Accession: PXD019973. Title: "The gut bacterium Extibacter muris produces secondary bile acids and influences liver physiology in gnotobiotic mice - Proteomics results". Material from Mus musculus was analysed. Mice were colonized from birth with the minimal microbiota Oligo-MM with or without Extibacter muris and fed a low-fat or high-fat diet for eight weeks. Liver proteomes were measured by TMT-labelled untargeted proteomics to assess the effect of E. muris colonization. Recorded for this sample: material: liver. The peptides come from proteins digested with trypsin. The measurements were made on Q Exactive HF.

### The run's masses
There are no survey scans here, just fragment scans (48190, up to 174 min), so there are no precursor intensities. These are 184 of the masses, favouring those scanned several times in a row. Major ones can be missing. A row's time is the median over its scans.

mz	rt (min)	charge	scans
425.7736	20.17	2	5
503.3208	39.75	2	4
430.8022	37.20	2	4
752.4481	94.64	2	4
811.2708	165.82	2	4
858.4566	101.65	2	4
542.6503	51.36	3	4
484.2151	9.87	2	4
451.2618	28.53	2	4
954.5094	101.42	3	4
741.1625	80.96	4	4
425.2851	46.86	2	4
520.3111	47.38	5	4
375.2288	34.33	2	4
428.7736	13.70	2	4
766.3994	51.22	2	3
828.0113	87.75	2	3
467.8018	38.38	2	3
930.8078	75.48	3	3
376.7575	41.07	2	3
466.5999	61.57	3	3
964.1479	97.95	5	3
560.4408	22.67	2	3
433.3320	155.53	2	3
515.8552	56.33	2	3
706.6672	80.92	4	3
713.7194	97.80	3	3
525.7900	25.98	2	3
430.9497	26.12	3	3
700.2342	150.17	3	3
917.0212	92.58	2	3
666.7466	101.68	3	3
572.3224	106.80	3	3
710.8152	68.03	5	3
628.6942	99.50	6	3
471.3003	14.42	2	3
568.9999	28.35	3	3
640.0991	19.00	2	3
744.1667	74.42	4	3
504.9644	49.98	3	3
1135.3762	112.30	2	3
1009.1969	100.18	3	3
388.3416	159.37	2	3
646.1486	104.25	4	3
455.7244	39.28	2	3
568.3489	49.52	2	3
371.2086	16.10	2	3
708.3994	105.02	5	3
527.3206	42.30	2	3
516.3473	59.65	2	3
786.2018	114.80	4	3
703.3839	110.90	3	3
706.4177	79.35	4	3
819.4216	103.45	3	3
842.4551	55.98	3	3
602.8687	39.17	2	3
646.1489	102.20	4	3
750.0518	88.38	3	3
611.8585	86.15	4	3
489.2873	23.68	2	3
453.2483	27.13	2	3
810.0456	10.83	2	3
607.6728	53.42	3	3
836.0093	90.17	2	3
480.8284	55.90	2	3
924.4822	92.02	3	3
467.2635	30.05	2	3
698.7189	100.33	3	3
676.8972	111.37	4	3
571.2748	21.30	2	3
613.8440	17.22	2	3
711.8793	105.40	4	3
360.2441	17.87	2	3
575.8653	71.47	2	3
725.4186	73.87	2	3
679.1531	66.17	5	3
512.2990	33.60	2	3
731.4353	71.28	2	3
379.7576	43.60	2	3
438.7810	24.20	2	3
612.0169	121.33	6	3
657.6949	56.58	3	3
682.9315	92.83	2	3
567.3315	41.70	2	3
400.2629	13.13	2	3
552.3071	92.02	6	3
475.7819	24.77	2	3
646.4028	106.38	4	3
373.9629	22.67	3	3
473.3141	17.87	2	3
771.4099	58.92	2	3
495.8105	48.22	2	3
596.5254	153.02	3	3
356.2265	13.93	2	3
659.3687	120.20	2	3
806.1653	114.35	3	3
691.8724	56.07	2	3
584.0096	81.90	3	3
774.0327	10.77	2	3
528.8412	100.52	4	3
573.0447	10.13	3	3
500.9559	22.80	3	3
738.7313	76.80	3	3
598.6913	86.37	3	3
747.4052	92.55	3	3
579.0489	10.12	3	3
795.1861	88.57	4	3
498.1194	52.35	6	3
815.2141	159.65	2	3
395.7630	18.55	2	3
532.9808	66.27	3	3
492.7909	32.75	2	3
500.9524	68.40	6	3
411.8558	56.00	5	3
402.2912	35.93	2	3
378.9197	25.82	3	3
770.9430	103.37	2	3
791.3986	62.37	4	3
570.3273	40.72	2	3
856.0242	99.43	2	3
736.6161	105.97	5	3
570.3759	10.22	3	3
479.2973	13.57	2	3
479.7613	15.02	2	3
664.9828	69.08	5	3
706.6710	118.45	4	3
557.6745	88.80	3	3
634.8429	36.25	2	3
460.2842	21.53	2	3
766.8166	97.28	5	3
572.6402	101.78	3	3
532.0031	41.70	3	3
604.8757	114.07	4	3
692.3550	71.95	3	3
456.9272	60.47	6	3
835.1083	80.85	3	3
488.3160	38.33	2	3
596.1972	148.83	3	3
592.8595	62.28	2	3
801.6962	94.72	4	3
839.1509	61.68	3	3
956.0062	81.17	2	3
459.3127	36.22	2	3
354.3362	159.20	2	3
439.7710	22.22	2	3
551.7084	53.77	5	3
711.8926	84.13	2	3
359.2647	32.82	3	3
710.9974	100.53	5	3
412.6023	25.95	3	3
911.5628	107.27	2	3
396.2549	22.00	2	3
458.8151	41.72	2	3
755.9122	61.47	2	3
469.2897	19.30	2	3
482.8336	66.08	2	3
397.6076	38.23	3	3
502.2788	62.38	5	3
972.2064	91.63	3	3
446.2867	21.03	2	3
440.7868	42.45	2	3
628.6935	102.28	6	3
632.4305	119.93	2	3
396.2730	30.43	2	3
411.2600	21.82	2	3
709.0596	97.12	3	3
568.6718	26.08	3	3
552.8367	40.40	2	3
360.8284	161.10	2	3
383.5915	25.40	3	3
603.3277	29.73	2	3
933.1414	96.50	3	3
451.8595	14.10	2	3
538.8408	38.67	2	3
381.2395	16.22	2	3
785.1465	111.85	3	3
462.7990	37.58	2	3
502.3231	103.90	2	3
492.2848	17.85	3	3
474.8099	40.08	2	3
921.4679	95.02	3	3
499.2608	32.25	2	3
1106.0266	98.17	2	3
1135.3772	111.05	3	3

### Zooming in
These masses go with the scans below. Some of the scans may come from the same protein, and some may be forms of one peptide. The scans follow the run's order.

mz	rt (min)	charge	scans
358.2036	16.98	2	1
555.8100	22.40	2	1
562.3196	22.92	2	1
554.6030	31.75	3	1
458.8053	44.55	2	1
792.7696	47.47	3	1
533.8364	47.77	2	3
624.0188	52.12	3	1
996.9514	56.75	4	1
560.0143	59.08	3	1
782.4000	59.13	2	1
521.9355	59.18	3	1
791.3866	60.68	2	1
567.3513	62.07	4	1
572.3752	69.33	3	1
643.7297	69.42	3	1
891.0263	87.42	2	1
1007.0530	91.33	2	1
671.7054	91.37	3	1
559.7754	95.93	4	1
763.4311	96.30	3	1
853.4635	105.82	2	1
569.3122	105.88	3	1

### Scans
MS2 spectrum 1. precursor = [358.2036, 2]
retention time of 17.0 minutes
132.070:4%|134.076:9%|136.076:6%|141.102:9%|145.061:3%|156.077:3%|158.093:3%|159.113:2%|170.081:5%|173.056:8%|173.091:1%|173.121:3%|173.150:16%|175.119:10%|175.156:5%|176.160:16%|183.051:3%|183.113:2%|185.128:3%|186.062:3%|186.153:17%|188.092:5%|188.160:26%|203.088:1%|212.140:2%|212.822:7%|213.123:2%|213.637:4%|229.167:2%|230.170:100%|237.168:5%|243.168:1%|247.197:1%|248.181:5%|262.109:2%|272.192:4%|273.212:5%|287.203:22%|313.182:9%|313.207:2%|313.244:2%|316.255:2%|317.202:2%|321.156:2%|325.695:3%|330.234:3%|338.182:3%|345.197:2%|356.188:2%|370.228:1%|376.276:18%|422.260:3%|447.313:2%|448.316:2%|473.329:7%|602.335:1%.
Annotated peaks: no ion series assigned
Candidates: none found

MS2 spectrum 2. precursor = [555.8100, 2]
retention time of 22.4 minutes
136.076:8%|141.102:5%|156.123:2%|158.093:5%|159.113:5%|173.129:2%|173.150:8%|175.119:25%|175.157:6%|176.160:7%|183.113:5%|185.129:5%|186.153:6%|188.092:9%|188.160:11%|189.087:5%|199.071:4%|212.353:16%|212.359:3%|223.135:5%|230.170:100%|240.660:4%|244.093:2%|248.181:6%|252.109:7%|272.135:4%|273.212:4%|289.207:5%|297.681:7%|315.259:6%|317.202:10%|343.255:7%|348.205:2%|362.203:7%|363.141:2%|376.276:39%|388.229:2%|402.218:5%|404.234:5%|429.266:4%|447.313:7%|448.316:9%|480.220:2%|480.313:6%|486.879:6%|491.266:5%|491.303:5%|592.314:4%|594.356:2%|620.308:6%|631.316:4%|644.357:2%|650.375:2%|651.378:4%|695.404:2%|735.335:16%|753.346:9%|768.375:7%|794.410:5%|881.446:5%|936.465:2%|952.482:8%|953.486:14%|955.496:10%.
Annotated peaks: y1 +R = 175.119, y3 +VN = 388.229, y5 +NE = 631.316, y6 +H = 768.375, b1 +(tmt)-L = 343.255, b2 +H = 480.313, b3 +N = 594.356, b4++ +E = 362.203, y1-NH3 = 158.093, y2-NH3 = 272.135, a1 = 315.259, whole tag = 230.170
Candidates:
- (tmt)-LHNEVNR | 90%

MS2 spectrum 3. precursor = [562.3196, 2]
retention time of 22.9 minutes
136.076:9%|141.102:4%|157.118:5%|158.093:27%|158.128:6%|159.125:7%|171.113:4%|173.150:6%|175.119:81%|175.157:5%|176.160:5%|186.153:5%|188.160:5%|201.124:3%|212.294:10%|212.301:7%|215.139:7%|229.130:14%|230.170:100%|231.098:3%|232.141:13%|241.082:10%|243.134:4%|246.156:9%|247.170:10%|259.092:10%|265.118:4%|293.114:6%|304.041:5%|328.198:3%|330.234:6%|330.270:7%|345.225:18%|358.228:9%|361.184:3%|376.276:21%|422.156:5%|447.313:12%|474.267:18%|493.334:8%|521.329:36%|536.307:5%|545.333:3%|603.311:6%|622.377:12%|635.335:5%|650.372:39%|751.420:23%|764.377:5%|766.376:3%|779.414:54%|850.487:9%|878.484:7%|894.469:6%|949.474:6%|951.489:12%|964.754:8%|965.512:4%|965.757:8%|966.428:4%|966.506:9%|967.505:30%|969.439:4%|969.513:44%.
Annotated peaks: y1 +R = 175.119, y2 +A = 246.156, y3 +V = 345.225, y4 +E = 474.267, y5 +E = 603.311, y6 +Y = 766.376, b2 +K(tmt)Y = 521.329, b3 +E = 650.372, b4 +E = 779.414, b5 +V = 878.484, y1-NH3 = 158.093, y2-NH3 = 229.130, y3-NH3 = 328.198, a1 = 330.270, a2 = 493.334, a3 = 622.377, a4 = 751.420, a5 = 850.487, internal-VA = 171.113, internal-EE-CO = 231.098, internal-EE-H2O = 241.082, internal-EE = 259.092, internal-YE-CO = 265.118, internal-YE = 293.114, internal-YEE = 422.156, immonium Y = 136.076, whole tag = 230.170
Candidates:
- K(tmt)YEEVAR | 85%

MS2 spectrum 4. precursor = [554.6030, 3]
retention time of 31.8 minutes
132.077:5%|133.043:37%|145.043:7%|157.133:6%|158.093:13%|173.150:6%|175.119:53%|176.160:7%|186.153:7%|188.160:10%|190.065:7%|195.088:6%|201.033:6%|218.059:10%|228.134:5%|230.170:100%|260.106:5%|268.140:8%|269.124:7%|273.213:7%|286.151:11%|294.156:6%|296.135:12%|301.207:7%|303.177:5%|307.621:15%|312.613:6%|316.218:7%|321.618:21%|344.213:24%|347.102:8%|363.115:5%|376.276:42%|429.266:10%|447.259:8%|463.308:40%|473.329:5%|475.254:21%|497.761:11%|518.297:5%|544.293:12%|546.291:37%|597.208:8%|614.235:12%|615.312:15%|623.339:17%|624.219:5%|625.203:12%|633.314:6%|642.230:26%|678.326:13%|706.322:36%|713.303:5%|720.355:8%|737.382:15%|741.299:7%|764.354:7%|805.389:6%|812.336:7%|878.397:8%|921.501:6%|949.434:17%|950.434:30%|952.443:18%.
Annotated peaks: y1 +K(tmt) = 376.276, y2 +S = 463.308, y3 +C(cam) = 623.339, y4 +N = 737.382, y6 +AI = 921.501, b2 +C(cam)G = 218.059, b3 +E = 347.102, b6 +TGH = 642.230, b6++ = 321.618, b7 +V = 741.299, b8 +A = 812.336, y4-NH3 = 720.355, b6-H2O = 624.219, b6-H2O++ = 312.613, a1 = 133.043, a2 = 190.065, a6 = 614.235, a7 = 713.303, internal-GHV = 294.156, internal-TGH = 296.135, whole tag = 230.170
Candidates:
- C(cam)GETGHVAINC(cam)SK(tmt) | 99%

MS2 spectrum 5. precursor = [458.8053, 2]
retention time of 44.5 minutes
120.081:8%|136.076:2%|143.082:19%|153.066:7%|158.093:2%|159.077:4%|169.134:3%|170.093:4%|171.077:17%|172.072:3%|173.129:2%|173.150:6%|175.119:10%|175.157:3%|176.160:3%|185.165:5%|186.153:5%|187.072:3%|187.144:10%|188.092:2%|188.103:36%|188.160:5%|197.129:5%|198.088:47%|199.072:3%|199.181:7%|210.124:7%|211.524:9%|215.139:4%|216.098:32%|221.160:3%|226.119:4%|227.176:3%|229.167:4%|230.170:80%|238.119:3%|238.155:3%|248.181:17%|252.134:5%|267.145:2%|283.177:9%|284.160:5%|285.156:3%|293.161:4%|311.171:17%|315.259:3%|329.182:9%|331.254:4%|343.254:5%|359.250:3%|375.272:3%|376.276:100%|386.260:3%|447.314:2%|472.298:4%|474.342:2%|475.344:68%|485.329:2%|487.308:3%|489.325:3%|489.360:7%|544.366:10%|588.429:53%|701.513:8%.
Annotated peaks: y1 +K(tmt) = 376.276, y2 +L = 489.360, y3 +V = 588.429, y4 +I = 701.513, b3 +AGS = 216.098, b4 +I = 329.182, y1-NH3 = 359.250, y5-NH3++ = 386.260, b3-H2O = 198.088, b4-H2O = 311.171, a3 = 188.103, whole tag = 230.170
Candidates:
- AGSIVLK(tmt) | 90%

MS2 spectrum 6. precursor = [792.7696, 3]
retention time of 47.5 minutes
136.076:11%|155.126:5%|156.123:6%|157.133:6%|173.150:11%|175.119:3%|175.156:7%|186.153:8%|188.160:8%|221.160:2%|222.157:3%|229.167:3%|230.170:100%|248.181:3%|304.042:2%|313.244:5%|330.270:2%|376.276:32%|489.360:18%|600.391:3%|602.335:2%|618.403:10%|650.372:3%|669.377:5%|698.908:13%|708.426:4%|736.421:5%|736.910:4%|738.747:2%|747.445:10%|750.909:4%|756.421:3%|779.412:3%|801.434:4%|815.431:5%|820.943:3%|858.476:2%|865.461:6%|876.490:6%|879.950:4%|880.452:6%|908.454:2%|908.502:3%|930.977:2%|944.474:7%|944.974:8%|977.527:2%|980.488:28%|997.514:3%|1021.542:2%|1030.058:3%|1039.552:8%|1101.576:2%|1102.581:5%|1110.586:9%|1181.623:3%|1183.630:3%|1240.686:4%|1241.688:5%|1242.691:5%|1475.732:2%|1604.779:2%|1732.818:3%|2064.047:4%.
Annotated peaks: y1 +K(tmt) = 376.276, y2 +I = 489.360, y3 +E = 618.403, y4 +E = 747.445, y5 +E = 876.490, y6 +Y = 1039.552, y7++ +K(tmt) = 698.908, y8++ +D = 756.421, y9++ +E = 820.943, b4 = 736.421, b5 +E = 865.461, b6 +D = 980.488, b7++ +K(tmt) = 669.377, b8++ +Y = 750.909, b9++ +E = 815.431, b10++ +E = 879.950, b11++ +E = 944.474, y3-H2O = 600.391, y5-H2O = 858.476, y6-H2O = 1021.542, a4 = 708.426, internal-K(tmt)ED = 602.335, internal-K(tmt)YE = 650.372, internal-K(tmt)YEE = 779.412, immonium Y = 136.076, whole tag = 230.170, b10++ iso1 = 880.452, b11++ iso1 = 944.974
Candidates:
- YSQK(tmt)EDK(tmt)YEEEIK(tmt) | 99%

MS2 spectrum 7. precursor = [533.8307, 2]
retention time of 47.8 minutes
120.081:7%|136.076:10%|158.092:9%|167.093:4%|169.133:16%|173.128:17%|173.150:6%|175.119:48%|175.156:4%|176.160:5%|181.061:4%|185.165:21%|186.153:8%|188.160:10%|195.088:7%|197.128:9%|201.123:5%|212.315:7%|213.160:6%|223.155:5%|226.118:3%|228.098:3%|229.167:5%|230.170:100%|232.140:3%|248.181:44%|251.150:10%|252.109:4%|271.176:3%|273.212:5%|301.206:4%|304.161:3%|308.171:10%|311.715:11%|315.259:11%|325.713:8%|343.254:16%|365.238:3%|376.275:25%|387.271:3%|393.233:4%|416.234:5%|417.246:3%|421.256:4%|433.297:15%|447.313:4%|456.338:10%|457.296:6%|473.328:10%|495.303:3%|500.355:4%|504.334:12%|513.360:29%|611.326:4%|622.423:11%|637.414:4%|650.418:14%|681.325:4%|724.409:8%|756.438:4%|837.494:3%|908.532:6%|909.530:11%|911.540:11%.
Annotated peaks: y1 +R = 175.119, y2 +E = 304.161, y3 +L = 417.246, y5 +GH = 611.326, y6 +L = 724.409, b1 +(tmt)-L = 343.254, b2 +L = 456.338, b3 +G = 513.360, b4 +H = 650.418, b4++ = 325.713, y1-NH3 = 158.092, a1 = 315.259, a4 = 622.423, internal-LGH = 308.171, internal-LGHL = 421.256, whole tag = 230.170
Candidates:
- (tmt)-LLGHLER | 98%

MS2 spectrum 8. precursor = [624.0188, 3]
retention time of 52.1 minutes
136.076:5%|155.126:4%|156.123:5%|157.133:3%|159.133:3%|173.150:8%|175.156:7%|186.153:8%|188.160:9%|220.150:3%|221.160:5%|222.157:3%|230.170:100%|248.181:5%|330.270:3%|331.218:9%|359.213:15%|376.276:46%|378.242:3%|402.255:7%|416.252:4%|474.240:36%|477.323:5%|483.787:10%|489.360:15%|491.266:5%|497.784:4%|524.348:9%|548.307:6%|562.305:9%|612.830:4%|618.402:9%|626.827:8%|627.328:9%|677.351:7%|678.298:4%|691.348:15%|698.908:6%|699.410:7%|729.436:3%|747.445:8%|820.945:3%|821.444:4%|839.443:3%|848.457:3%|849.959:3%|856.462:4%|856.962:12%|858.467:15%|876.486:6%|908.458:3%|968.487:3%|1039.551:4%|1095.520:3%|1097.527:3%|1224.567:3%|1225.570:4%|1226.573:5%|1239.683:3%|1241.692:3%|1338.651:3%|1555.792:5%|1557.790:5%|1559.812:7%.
Relative to scan 6, this peptide measures about 506.25 Da lighter. The peaks in common include scan 6's y1, y2, y3, y4, y5, y6 and y7++. Shifted by that mass, divided by the ion's charge: scan 6's b5 to 359.213 (b1 here), b6 to 474.240 (b2 here), b7++ to 416.252 (b3++ here), b8++ to 497.784 (b4++ here), b9++ to 562.305 (b5++ here).
Annotated peaks: y1 +K(tmt) = 376.276, y2 +I = 489.360, y3 +E = 618.402, y4 +E = 747.445, y5 +E = 876.486, y6 +Y = 1039.551, y7++ +K(tmt) = 698.908, b1 +(tmt)-E = 359.213, b2 +D = 474.240, b3++ +K(tmt) = 416.252, b4++ +Y = 497.784, b5++ +E = 562.305, b6++ +E = 626.827, b7++ +E = 691.348, y4-H2O = 729.436, a1 = 331.218, immonium Y = 136.076, whole tag = 230.170, b6++ iso1 = 627.328, y7++ iso1 = 699.410
Candidates:
- (tmt)-EDK(tmt)YEEEIK(tmt) | 99%

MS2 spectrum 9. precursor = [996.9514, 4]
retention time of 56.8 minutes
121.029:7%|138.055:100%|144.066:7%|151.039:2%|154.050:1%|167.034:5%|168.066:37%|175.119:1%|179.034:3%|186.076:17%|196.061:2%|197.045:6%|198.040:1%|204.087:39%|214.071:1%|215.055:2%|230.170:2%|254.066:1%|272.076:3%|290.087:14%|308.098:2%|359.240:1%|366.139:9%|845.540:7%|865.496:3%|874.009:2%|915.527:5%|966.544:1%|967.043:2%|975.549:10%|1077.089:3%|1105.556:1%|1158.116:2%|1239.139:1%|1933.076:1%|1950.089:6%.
Annotated peaks: y1 +R = 175.119, y3 +IA = 359.240, y5 +K(tmt)E = 845.540, HexNAc fragment = 138.055, HexNAc fragment = 144.066, HexNAc-2H2O = 168.066, HexNAc-H2O = 186.076, HexNAc = 204.087, NeuGc-H2O = 290.087, NeuGc = 308.098, HexHexNAc = 366.139, Y0++ = 874.009, Y1++ = 975.549, Y2++ = 1077.089, Y3++ = 1158.116, Y4++ = 1239.139, Y1 = 1950.089, whole tag = 230.170
Candidates:
- (tmt)-GN(HexNAc4Hex5NeuGc2)TTAIDK(tmt)EIAR as its M+1 isotope | 90%

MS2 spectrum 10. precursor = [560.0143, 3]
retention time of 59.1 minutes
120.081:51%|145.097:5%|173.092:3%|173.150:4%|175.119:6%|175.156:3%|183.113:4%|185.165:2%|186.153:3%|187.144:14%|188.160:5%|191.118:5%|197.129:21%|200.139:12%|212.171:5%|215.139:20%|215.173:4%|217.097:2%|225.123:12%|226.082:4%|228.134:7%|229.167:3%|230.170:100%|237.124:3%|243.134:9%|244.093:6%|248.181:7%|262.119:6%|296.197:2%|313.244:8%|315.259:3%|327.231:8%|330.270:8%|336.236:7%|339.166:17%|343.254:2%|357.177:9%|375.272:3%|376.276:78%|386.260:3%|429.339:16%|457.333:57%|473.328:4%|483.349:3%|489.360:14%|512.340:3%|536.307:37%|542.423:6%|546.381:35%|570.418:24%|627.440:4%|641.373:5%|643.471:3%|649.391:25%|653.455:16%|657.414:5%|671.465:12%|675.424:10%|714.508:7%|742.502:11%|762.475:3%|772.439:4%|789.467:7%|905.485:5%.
Annotated peaks: y1 +K(tmt) = 376.276, y2 +L = 489.360, y3 +G = 546.381, y4 +E = 675.424, y5 +N = 789.467, b2 +K(tmt)V = 457.333, b3 +I = 570.418, b4 +T = 671.465, b4++ = 336.236, b5 +A = 742.502, y4-H2O = 657.414, y5-NH3 = 772.439, b4-H2O = 653.455, b4-H2O++ = 327.231, a1 = 330.270, a2 = 429.339, a3 = 542.423, a4 = 643.471, a5 = 714.508, internal-TA-CO = 145.097, internal-TA = 173.092, internal-IT-CO = 187.144, internal-IT-H2O = 197.129, internal-IT = 215.139, internal-NE-H2O = 226.082, internal-NE = 244.093, internal-FN = 262.119, immonium F = 120.081, whole tag = 230.170
Candidates:
- K(tmt)VITAFNEGLK(tmt) | 95%

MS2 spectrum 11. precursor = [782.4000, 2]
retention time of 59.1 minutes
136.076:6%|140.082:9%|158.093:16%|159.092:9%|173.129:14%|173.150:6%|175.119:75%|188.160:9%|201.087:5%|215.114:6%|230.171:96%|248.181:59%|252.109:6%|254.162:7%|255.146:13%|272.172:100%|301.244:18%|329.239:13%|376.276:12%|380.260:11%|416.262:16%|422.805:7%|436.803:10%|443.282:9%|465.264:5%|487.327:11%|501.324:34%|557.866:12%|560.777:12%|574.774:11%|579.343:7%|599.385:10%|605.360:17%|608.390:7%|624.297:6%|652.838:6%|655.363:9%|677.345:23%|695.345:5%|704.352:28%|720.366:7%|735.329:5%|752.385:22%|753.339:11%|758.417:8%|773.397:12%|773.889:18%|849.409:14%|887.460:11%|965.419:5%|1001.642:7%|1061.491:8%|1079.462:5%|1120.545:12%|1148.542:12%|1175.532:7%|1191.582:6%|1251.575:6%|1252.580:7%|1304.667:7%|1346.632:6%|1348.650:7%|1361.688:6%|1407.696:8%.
Annotated peaks: y1 +R = 175.119, y4 +ALG = 416.262, y8 = 758.417, y9 +E = 887.460, b1 +(tmt)-V = 329.239, b2 +N = 443.282, b4 +PD(na) = 677.345, b9 = 1148.542, y1-NH3 = 158.093, y2-NH3 = 215.114, a1 = 301.244, a9 = 1120.545, parent-H2O++ = 773.397, parent-NH3++ = 773.889, whole tag = 230.171
Candidates:
- (tmt)-VNPDEVGGEALGR, carrying a sodium ion in place of a proton (+21.982 Da) at an undetermined site | 90%

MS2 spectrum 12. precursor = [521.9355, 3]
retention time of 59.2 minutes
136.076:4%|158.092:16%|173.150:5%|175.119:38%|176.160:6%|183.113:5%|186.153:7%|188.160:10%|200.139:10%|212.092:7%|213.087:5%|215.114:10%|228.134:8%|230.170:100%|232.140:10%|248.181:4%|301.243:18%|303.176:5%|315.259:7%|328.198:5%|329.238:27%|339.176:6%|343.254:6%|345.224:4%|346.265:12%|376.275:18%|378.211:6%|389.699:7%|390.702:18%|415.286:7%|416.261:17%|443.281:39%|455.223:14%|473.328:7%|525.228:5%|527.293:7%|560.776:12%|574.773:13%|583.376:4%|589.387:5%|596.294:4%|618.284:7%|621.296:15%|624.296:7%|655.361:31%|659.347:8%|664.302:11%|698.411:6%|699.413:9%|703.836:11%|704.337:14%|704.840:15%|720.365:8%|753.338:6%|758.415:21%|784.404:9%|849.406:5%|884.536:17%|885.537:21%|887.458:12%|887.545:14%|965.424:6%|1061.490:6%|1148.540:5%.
The same neutral mass and time as scan 11, whose b2, b9, y4, y8 and y9 are here too. So this is probably the same peptide, although on its own this scan gives no match.
Annotated peaks: no ion series assigned
Candidates: no reliable match

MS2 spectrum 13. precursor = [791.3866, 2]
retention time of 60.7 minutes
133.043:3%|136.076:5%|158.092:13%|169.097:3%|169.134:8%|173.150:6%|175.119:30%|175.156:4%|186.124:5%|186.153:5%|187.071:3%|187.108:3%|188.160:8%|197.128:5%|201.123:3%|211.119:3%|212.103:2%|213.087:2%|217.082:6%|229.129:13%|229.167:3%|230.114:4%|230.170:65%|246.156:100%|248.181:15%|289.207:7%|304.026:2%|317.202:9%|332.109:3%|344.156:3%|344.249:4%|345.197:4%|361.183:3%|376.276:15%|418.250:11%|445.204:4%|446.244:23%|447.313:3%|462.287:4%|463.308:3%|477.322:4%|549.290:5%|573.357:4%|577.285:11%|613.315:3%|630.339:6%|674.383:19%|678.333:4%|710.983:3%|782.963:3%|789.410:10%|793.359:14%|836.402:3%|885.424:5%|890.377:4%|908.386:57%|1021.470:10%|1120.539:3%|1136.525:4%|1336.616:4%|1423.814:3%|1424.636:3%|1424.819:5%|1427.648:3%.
Annotated peaks: y1 +R = 175.119, y2 +A = 246.156, y3 +D = 361.183, y6 +LVT = 674.383, y7 +D = 789.410, y10 +MTD = 1136.525, b1 +(tmt)-S = 317.202, b2 +E = 446.244, b3 +M = 577.285, b4 +T = 678.333, b5 +D = 793.359, b6 +D = 908.386, b7 +L = 1021.470, b8 +V = 1120.539, b10 +TD = 1336.616, y1-NH3 = 158.092, y2-NH3 = 229.129, y3-NH3 = 344.156, y4-NH3 = 445.204, b6-H2O = 890.377, a1 = 289.207, a2 = 418.250, a3 = 549.290, internal-DA = 187.071, internal-VT = 201.123, internal-TD = 217.082, internal-TDD = 332.109, whole tag = 230.170
Candidates:
- (tmt)-SEMTDDLVTDAR | 99%

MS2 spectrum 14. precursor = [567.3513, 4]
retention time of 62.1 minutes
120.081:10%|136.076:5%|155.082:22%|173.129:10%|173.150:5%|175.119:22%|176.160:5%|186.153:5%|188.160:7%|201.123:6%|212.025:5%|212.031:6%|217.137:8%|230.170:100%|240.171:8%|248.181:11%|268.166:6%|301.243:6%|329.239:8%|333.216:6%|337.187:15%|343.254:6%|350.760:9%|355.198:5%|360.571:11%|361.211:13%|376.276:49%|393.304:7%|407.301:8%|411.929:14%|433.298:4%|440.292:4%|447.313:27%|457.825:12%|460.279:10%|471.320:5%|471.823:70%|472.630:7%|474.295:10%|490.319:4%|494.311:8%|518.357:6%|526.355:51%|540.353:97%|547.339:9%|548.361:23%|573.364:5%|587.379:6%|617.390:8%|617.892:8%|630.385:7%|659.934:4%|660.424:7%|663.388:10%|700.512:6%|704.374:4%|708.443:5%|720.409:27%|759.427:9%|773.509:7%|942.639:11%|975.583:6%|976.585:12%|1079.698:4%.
Annotated peaks: y1 +K(tmt) = 376.276, y2 +A = 447.313, y3 +T = 548.361, y4 +D = 663.388, y5 +G = 720.409, b1 +(tmt)-I = 343.254, b2 +K(tmt) = 700.512, b2++ = 350.760, b3++ +I = 407.301, b4 +E = 942.639, b4++ = 471.823, b5 +H = 1079.698, b5++ = 540.353, b5+++ = 360.571, b7++ +PG = 617.390, b7+++ = 411.929, b9-H2O++ = 708.443, internal-PG = 155.082, internal-LS-CO = 173.129, internal-LS = 201.123, internal-PGL = 268.166, internal-PGLS = 355.198, whole tag = 230.170, b7++ iso1 = 617.892
Candidates:
- (tmt)-IK(tmt)IEHPGLSIGDTAK(tmt) | 99%

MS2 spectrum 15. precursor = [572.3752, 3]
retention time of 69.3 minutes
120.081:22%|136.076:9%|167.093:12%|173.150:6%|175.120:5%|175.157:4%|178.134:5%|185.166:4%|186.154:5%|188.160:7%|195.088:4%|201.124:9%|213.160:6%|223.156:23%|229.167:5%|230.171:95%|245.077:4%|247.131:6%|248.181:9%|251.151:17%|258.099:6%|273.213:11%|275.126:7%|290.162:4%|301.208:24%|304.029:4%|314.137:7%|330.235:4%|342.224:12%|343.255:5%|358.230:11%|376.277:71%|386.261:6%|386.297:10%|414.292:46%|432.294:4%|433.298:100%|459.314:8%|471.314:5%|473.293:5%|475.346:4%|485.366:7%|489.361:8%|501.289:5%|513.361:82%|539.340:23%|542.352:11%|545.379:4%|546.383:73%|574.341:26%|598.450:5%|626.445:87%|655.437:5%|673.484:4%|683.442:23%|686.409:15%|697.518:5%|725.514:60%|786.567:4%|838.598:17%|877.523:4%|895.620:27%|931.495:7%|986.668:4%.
Annotated peaks: y1 +K(tmt) = 376.277, y2 +G = 433.298, y3 +L = 546.383, y4 +H = 683.442, y4++ = 342.224, y6 +GH = 877.523, b1 +(tmt)-A = 301.208, b2 +I = 414.292, b3 +V = 513.361, b4 +I = 626.445, b5 +V = 725.514, b6 +L = 838.598, b7 +G = 895.620, a1 = 273.213, a2 = 386.297, a3 = 485.366, a4 = 598.450, a5 = 697.518, internal-GH-CO = 167.093, internal-IV-CO = 185.166, internal-GH = 195.088, internal-IV = 213.160, internal-HL-CO = 223.156, internal-HH-CO = 247.131, internal-HL = 251.151, internal-HH = 275.126, whole tag = 230.171
Candidates:
- (tmt)-AIVIVLGHHLGK(tmt) | 99%

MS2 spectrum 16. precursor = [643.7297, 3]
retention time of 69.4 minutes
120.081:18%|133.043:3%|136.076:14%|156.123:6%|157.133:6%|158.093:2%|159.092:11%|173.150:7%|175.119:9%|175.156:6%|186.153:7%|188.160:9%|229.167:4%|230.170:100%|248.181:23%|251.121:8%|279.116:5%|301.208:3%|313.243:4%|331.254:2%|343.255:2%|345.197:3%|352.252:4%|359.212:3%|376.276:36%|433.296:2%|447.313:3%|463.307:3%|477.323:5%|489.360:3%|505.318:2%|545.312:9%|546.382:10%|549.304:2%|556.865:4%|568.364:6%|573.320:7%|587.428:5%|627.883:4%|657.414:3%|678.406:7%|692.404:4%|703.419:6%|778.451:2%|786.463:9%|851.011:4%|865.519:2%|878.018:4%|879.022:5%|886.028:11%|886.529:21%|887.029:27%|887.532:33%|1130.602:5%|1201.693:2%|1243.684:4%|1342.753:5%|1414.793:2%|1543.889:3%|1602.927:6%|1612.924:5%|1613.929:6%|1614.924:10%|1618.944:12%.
Against scan 10, this peptide measures about 251.15 Da heavier. Recurring here: that scan's y1, y2 and y3.
Annotated peaks: y1 +K(tmt) = 376.276, y2 +L = 489.360, y3 +G = 546.382, y8 = 1130.602, y9 +I = 1243.684, y10 +V = 1342.753, b1 +(tmt)-K(tmt) = 587.428, b8++ = 692.404, immonium F = 120.081, whole tag = 230.170
Candidates:
- (tmt)-K(tmt)VITAFNEGLK(tmt) and a sodium ion in place of a proton (+21.982 Da), position not fixed by the fragments | 90%

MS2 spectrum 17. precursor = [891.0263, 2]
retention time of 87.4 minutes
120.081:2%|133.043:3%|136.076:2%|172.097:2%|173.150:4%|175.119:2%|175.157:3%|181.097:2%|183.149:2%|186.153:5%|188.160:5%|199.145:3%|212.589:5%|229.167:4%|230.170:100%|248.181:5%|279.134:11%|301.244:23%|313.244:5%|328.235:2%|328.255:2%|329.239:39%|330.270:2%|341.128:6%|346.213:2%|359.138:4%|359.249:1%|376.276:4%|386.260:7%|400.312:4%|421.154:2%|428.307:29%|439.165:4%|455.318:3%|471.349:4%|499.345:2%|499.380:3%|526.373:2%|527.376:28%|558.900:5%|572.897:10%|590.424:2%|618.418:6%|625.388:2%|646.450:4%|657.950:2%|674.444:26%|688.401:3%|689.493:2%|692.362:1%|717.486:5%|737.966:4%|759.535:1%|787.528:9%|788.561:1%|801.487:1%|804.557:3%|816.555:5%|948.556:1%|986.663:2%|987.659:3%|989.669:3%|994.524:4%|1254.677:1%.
Annotated peaks: y2 +PY = 279.134, y3 +C(cam) = 439.165, y6 +K(tmt)PT = 994.524, y8 +FI = 1254.677, b1 +(tmt)-V = 329.239, b2 +V = 428.307, b3 +V = 527.376, b4 +F = 674.444, b5 +I = 787.528, b6++ +K(tmt) = 572.897, y3-H2O = 421.154, a1 = 301.244, a2 = 400.312, a3 = 499.380, a4 = 646.450, a5 = 759.535, internal-VV = 199.145, internal-PTC(cam)-H2O = 341.128, internal-VVF = 346.213, internal-PTC(cam) = 359.138, internal-K(tmt)P = 455.318, internal-IK(tmt) = 471.349, internal-FIK(tmt) = 618.418, internal-VFIK(tmt) = 717.486, immonium F = 120.081, immonium C(cam) = 133.043, immonium Y = 136.076, whole tag = 230.170
Candidates:
- (tmt)-VVVFIK(tmt)PTC(cam)PY | 99%

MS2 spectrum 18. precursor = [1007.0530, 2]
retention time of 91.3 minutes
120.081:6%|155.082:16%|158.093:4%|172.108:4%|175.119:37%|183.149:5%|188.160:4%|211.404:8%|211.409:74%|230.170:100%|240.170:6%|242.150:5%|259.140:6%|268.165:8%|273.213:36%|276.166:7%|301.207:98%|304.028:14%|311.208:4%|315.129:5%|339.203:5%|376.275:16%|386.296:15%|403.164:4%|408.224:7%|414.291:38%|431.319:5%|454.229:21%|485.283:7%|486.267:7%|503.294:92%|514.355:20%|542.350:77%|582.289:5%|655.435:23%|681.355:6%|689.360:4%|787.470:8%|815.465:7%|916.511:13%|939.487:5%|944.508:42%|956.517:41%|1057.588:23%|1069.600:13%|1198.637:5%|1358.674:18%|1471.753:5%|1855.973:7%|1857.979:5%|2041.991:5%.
Annotated peaks: y1 +R = 175.119, y2 +T = 276.166, y4 +QV = 503.294, y6 +AD = 689.360, y9 +PGL = 956.517, y10 +L = 1069.600, y11 +E = 1198.637, y12 +C(cam) = 1358.674, y13 +I = 1471.753, b1 +(tmt)-A = 301.207, b2 +L = 414.291, b3 +Q = 542.350, b4 +I = 655.435, b5 +C(cam) = 815.465, b6 +E = 944.508, b7 +L = 1057.588, y1-NH3 = 158.093, y2-NH3 = 259.140, y4-H2O = 485.283, y4-NH3 = 486.267, y9-NH3 = 939.487, a1 = 273.213, a2 = 386.296, a3 = 514.355, a5 = 787.470, a6 = 916.511, internal-PG = 155.082, internal-LQ = 242.150, internal-LPG = 268.165, internal-ADQ = 315.129, internal-PGLA = 339.203, internal-IC(cam)E = 403.164, internal-PGLAD = 454.229, internal-PGLADQ = 582.289, whole tag = 230.170
Candidates:
- (tmt)-ALQIC(cam)ELPGLADQVTR | 99%

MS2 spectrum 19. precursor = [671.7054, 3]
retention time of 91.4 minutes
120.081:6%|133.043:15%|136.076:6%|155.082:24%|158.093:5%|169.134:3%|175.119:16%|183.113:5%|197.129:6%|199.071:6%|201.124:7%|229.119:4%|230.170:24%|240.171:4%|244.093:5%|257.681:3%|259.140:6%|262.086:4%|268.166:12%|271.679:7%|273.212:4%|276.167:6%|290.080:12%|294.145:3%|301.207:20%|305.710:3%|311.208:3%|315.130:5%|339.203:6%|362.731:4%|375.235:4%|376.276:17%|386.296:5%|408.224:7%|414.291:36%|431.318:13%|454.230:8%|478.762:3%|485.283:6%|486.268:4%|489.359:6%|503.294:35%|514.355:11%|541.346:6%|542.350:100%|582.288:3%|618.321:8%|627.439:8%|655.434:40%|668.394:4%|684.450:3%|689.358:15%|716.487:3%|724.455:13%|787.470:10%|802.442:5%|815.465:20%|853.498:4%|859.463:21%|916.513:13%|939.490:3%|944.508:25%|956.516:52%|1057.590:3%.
Same neutral mass as scan 18, at another charge and at about the same time. Shared peaks include that scan's b5, b6, b7, y1, y2, y4, y6 and y9.
Annotated peaks: y1 +R = 175.119, y2 +T = 276.167, y3 +V = 375.235, y4 +Q = 503.294, y5 +D = 618.321, y6 +A = 689.358, y7 +L = 802.442, y8 +G = 859.463, y9 +P = 956.516, y9++ = 478.762, b1 +(tmt)-A = 301.207, b2 +L = 414.291, b3 +Q = 542.350, b4 +I = 655.434, b5 +C(cam) = 815.465, b6 +E = 944.508, b7 +L = 1057.590, y1-NH3 = 158.093, y2-NH3 = 259.140, y4-H2O = 485.283, y4-NH3 = 486.268, y9-NH3 = 939.490, a1 = 273.212, a2 = 386.296, a3 = 514.355, a4 = 627.439, a5 = 787.470, a6 = 916.513, internal-PG = 155.082, internal-VT-H2O = 183.113, internal-VT = 201.124, internal-DQ = 244.093, internal-C(cam)E-CO = 262.086, internal-LPG = 268.166, internal-C(cam)E = 290.080, internal-ADQ = 315.130, internal-PGLA = 339.203, internal-PGLAD = 454.230, internal-PGLADQ = 582.288, immonium C(cam) = 133.043, whole tag = 230.170
Candidates:
- (tmt)-ALQIC(cam)ELPGLADQVTR | 99%

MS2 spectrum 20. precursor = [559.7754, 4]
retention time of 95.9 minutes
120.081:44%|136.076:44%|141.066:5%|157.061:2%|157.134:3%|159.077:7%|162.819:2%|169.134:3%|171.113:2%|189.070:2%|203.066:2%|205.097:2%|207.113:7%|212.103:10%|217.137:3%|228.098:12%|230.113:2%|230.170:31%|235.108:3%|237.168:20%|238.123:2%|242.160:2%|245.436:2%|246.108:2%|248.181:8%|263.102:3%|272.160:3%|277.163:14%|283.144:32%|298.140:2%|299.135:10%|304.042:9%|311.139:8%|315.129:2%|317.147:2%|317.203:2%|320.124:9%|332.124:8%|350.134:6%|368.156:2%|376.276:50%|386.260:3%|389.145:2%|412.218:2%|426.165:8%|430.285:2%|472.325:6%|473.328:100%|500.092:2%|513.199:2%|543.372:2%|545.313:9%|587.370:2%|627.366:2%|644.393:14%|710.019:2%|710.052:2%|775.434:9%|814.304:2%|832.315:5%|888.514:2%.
Annotated peaks: y1 +K(tmt) = 376.276, y2 +P = 473.328, y2++ = 237.168, y3 +N = 587.370, y4 +G = 644.393, y5 +M = 775.434, y6 +I = 888.514, b2 +YF = 311.139, b3 +D = 426.165, b4 +S = 513.199, b7 +FGD = 832.315, y4-NH3 = 627.366, b7-H2O = 814.304, a2 = 283.144, internal-SA-H2O = 141.066, internal-SA = 159.077, internal-MG = 189.070, internal-DS = 203.066, internal-FG = 205.097, internal-SF-CO = 207.113, internal-NP = 212.103, internal-SSA-H2O = 228.098, internal-ASA = 230.113, internal-SF = 235.108, internal-SSA = 246.108, internal-FD = 263.102, internal-SAI = 272.160, internal-SASA = 317.147, internal-FGD = 320.124, internal-FDS-H2O = 332.124, internal-FDS = 350.134, immonium F = 120.081, immonium Y = 136.076, whole tag = 230.170
Candidates:
- YFDSFGDLSSASAIMGNPK(tmt) | 99%

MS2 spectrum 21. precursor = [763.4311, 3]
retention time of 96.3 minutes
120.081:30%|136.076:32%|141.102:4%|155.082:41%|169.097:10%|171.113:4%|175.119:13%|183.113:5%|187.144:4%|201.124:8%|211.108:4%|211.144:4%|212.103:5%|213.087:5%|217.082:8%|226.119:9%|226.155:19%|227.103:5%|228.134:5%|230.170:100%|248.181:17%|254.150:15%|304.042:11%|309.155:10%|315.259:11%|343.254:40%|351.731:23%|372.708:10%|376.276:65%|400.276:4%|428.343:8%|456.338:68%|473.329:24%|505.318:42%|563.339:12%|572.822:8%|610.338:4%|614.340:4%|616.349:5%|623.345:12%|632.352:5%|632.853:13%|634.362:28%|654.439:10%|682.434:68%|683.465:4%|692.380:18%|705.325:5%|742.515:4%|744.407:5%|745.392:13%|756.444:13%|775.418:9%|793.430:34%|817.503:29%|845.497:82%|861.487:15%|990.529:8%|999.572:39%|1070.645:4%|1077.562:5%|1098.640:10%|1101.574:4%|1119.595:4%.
Annotated peaks: y1 +K(tmt) = 376.276, y2 +E = 505.318, y3 +E = 634.362, y5 +VQ = 861.487, y6 +E = 990.529, y7 +S = 1077.562, b1 +(tmt)-L = 343.254, b2 +L = 456.338, b4 +PE = 682.434, b5 +Y = 845.497, b7 +PG = 999.572, b8 +V = 1098.640, y3-H2O = 616.349, y4-H2O = 744.407, y4-NH3 = 745.392, y4-H2O++ = 372.708, a1 = 315.259, a2 = 428.343, a4 = 654.439, a5 = 817.503, a8 = 1070.645, internal-PG = 155.082, internal-LS-H2O = 183.113, internal-LS = 201.124, internal-LP = 211.144, internal-SE = 217.082, internal-PE = 227.103, internal-VQ = 228.134, internal-PGV = 254.150, immonium Y = 136.076, whole tag = 230.170
Candidates:
- (tmt)-LLPEYPGVLSEVQEEK(tmt) | 99%

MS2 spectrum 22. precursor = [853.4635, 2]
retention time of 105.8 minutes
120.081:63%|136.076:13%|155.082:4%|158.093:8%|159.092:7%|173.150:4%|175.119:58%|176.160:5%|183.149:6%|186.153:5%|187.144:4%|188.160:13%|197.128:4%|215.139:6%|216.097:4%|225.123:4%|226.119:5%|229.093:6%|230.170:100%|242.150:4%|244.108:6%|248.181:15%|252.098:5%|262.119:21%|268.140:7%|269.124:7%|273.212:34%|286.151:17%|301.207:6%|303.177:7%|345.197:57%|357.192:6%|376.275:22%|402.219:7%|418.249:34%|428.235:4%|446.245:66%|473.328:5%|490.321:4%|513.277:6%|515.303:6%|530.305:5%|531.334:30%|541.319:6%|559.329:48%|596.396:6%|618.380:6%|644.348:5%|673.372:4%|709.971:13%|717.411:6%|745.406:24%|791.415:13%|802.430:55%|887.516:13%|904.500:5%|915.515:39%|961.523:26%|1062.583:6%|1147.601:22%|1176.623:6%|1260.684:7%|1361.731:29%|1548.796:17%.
Annotated peaks: y1 +R = 175.119, y2 +Q = 303.177, y4 +NL = 530.305, y5 +N = 644.348, y6 +F = 791.415, y7 +L = 904.500, y8 +G = 961.523, y9 +W = 1147.601, y10 +L = 1260.684, y11 +T = 1361.731, b1 +(tmt)-D = 345.197, b2 +T = 446.245, b3 +L = 559.329, b4 +W = 745.406, b5 +G = 802.430, b6 +L = 915.515, b7 +F = 1062.583, b8 +N = 1176.623, y1-NH3 = 158.093, y2-NH3 = 286.151, y4-NH3 = 513.277, b2-H2O = 428.235, b3-H2O = 541.319, a2 = 418.249, a3 = 531.334, a4 = 717.411, a6 = 887.516, internal-TL-CO = 187.144, internal-TL-H2O = 197.128, internal-TL = 215.139, internal-NN = 229.093, internal-LQ = 242.150, internal-WG = 244.108, internal-FN = 262.119, internal-LWG = 357.192, immonium F = 120.081, immonium W = 159.092, whole tag = 230.170
Candidates:
- (tmt)-DTLWGLFNNLQR | 99%

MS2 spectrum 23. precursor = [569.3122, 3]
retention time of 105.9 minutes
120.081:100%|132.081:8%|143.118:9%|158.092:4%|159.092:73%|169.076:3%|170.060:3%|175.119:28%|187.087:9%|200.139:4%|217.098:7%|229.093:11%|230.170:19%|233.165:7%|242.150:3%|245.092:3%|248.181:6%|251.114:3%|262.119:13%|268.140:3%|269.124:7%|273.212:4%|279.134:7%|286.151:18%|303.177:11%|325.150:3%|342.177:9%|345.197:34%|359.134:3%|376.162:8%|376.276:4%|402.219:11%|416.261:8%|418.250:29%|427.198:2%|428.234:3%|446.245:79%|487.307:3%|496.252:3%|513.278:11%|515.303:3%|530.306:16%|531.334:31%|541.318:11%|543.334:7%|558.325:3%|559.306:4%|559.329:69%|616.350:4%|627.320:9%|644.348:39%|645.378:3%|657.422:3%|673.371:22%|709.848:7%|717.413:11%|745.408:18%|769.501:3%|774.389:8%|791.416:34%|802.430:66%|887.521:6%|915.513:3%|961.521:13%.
The same neutral mass as scan 22, at another charge and at about the same time. Recurring here: that scan's b5, b6, y1, y2, y4, y5, y6 and y8.
Annotated peaks: y1 +R = 175.119, y2 +Q = 303.177, y3 +L = 416.261, y4 +N = 530.306, y5 +N = 644.348, y6 +F = 791.416, y8 +GL = 961.521, b1 +(tmt)-D = 345.197, b2 +T = 446.245, b3 +L = 559.329, b4 +W = 745.408, b5 +G = 802.430, b6 +L = 915.513, y1-NH3 = 158.092, y2-NH3 = 286.151, y4-NH3 = 513.278, y5-NH3 = 627.320, y6-NH3 = 774.389, b2-H2O = 428.234, b3-H2O = 541.318, a2 = 418.250, a3 = 531.334, a4 = 717.413, a6 = 887.521, internal-NN = 229.093, internal-LQ = 242.150, internal-FN = 262.119, internal-NNL = 342.177, internal-FNN = 376.162, immonium F = 120.081, immonium W = 159.092, whole tag = 230.170
Candidates:
- (tmt)-DTLWGLFNNLQR | 99%

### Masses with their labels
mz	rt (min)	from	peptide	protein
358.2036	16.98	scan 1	unknown	-
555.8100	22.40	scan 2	(tmt)-LHNEVNR	Gfer (or a close relative)
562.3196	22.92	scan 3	K(tmt)YEEVAR	Tpm3 (or a close relative)
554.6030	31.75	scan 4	C(cam)GETGHVAINC(cam)SK(tmt)	Cnbp
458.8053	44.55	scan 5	AGSIVLK(tmt)	Arpc5
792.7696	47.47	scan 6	YSQK(tmt)EDK(tmt)YEEEIK(tmt)	Tpm3 (or a close relative)
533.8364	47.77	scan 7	(tmt)-LLGHLER	Fcgrt (or a close relative)
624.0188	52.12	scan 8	(tmt)-EDK(tmt)YEEEIK(tmt)	Tpm3 (or a close relative)
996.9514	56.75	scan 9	(tmt)-GN(HexNAc4Hex5NeuGc2)TTAIDK(tmt)EIAR as its M+1 isotope	Ceacam1
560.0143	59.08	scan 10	K(tmt)VITAFNEGLK(tmt)	Hbb-b2 (or a close relative)
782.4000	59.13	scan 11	(tmt)-VNPDEVGGEALGR, carrying a sodium ion in place of a proton (+21.982 Da) at an undetermined site	Hbb-b2 (or a close relative)
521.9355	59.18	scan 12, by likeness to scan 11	(tmt)-VNPDEVGGEALGR with a sodium ion in place of a proton (+21.982 Da); the site is not settled	Hbb-b2 (or a close relative)
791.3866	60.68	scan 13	(tmt)-SEMTDDLVTDAR	Gfer
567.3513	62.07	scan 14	(tmt)-IK(tmt)IEHPGLSIGDTAK(tmt)	Hmgb2
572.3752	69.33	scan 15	(tmt)-AIVIVLGHHLGK(tmt)	Hbb-b2 (or a close relative)
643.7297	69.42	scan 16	(tmt)-K(tmt)VITAFNEGLK(tmt) and a sodium ion in place of a proton (+21.982 Da), position not fixed by the fragments	Hbb-b2 (or a close relative)
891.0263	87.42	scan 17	(tmt)-VVVFIK(tmt)PTC(cam)PY	Glrx
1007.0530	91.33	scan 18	(tmt)-ALQIC(cam)ELPGLADQVTR	Mavs
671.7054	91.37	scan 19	(tmt)-ALQIC(cam)ELPGLADQVTR	Mavs
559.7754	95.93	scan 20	YFDSFGDLSSASAIMGNPK(tmt)	Hbb-b2 (or a close relative)
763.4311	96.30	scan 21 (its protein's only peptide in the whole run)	(tmt)-LLPEYPGVLSEVQEEK(tmt)	Dhfr (rests on one peptide)
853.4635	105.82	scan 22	(tmt)-DTLWGLFNNLQR	Mavs
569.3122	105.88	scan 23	(tmt)-DTLWGLFNNLQR	Mavs

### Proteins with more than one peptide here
- Scans 2 and 13: 2 peptides of FAD-linked sulfhydryl oxidase ALR (Gfer, P56213). These scans cover residues 25-36 and 166-172 of its 198 residues. 1 of the peptides could also come from a close relative.
- Scans 3, 6 and 8: 3 peptides of Isoform 2 of Tropomyosin alpha-3 chain (Tpm3, P21107-2). These scans cover residues 125-131 and 178-190 of its 248 residues. Each could also come from a close relative.
- Scans 10, 11, 15, 16 and 20: 4 peptides of Hemoglobin subunit beta-2 (Hbb-b2, P02089). These scans cover residues 19-31, 42-60, 67-77 and 110-121 of its 147 residues.
- Scans 18, 19, 22 and 23: 2 peptides of Mitochondrial antiviral-signaling protein (Mavs, Q8VCF0). These scans cover residues 53-64 and 75-90 of its 503 residues.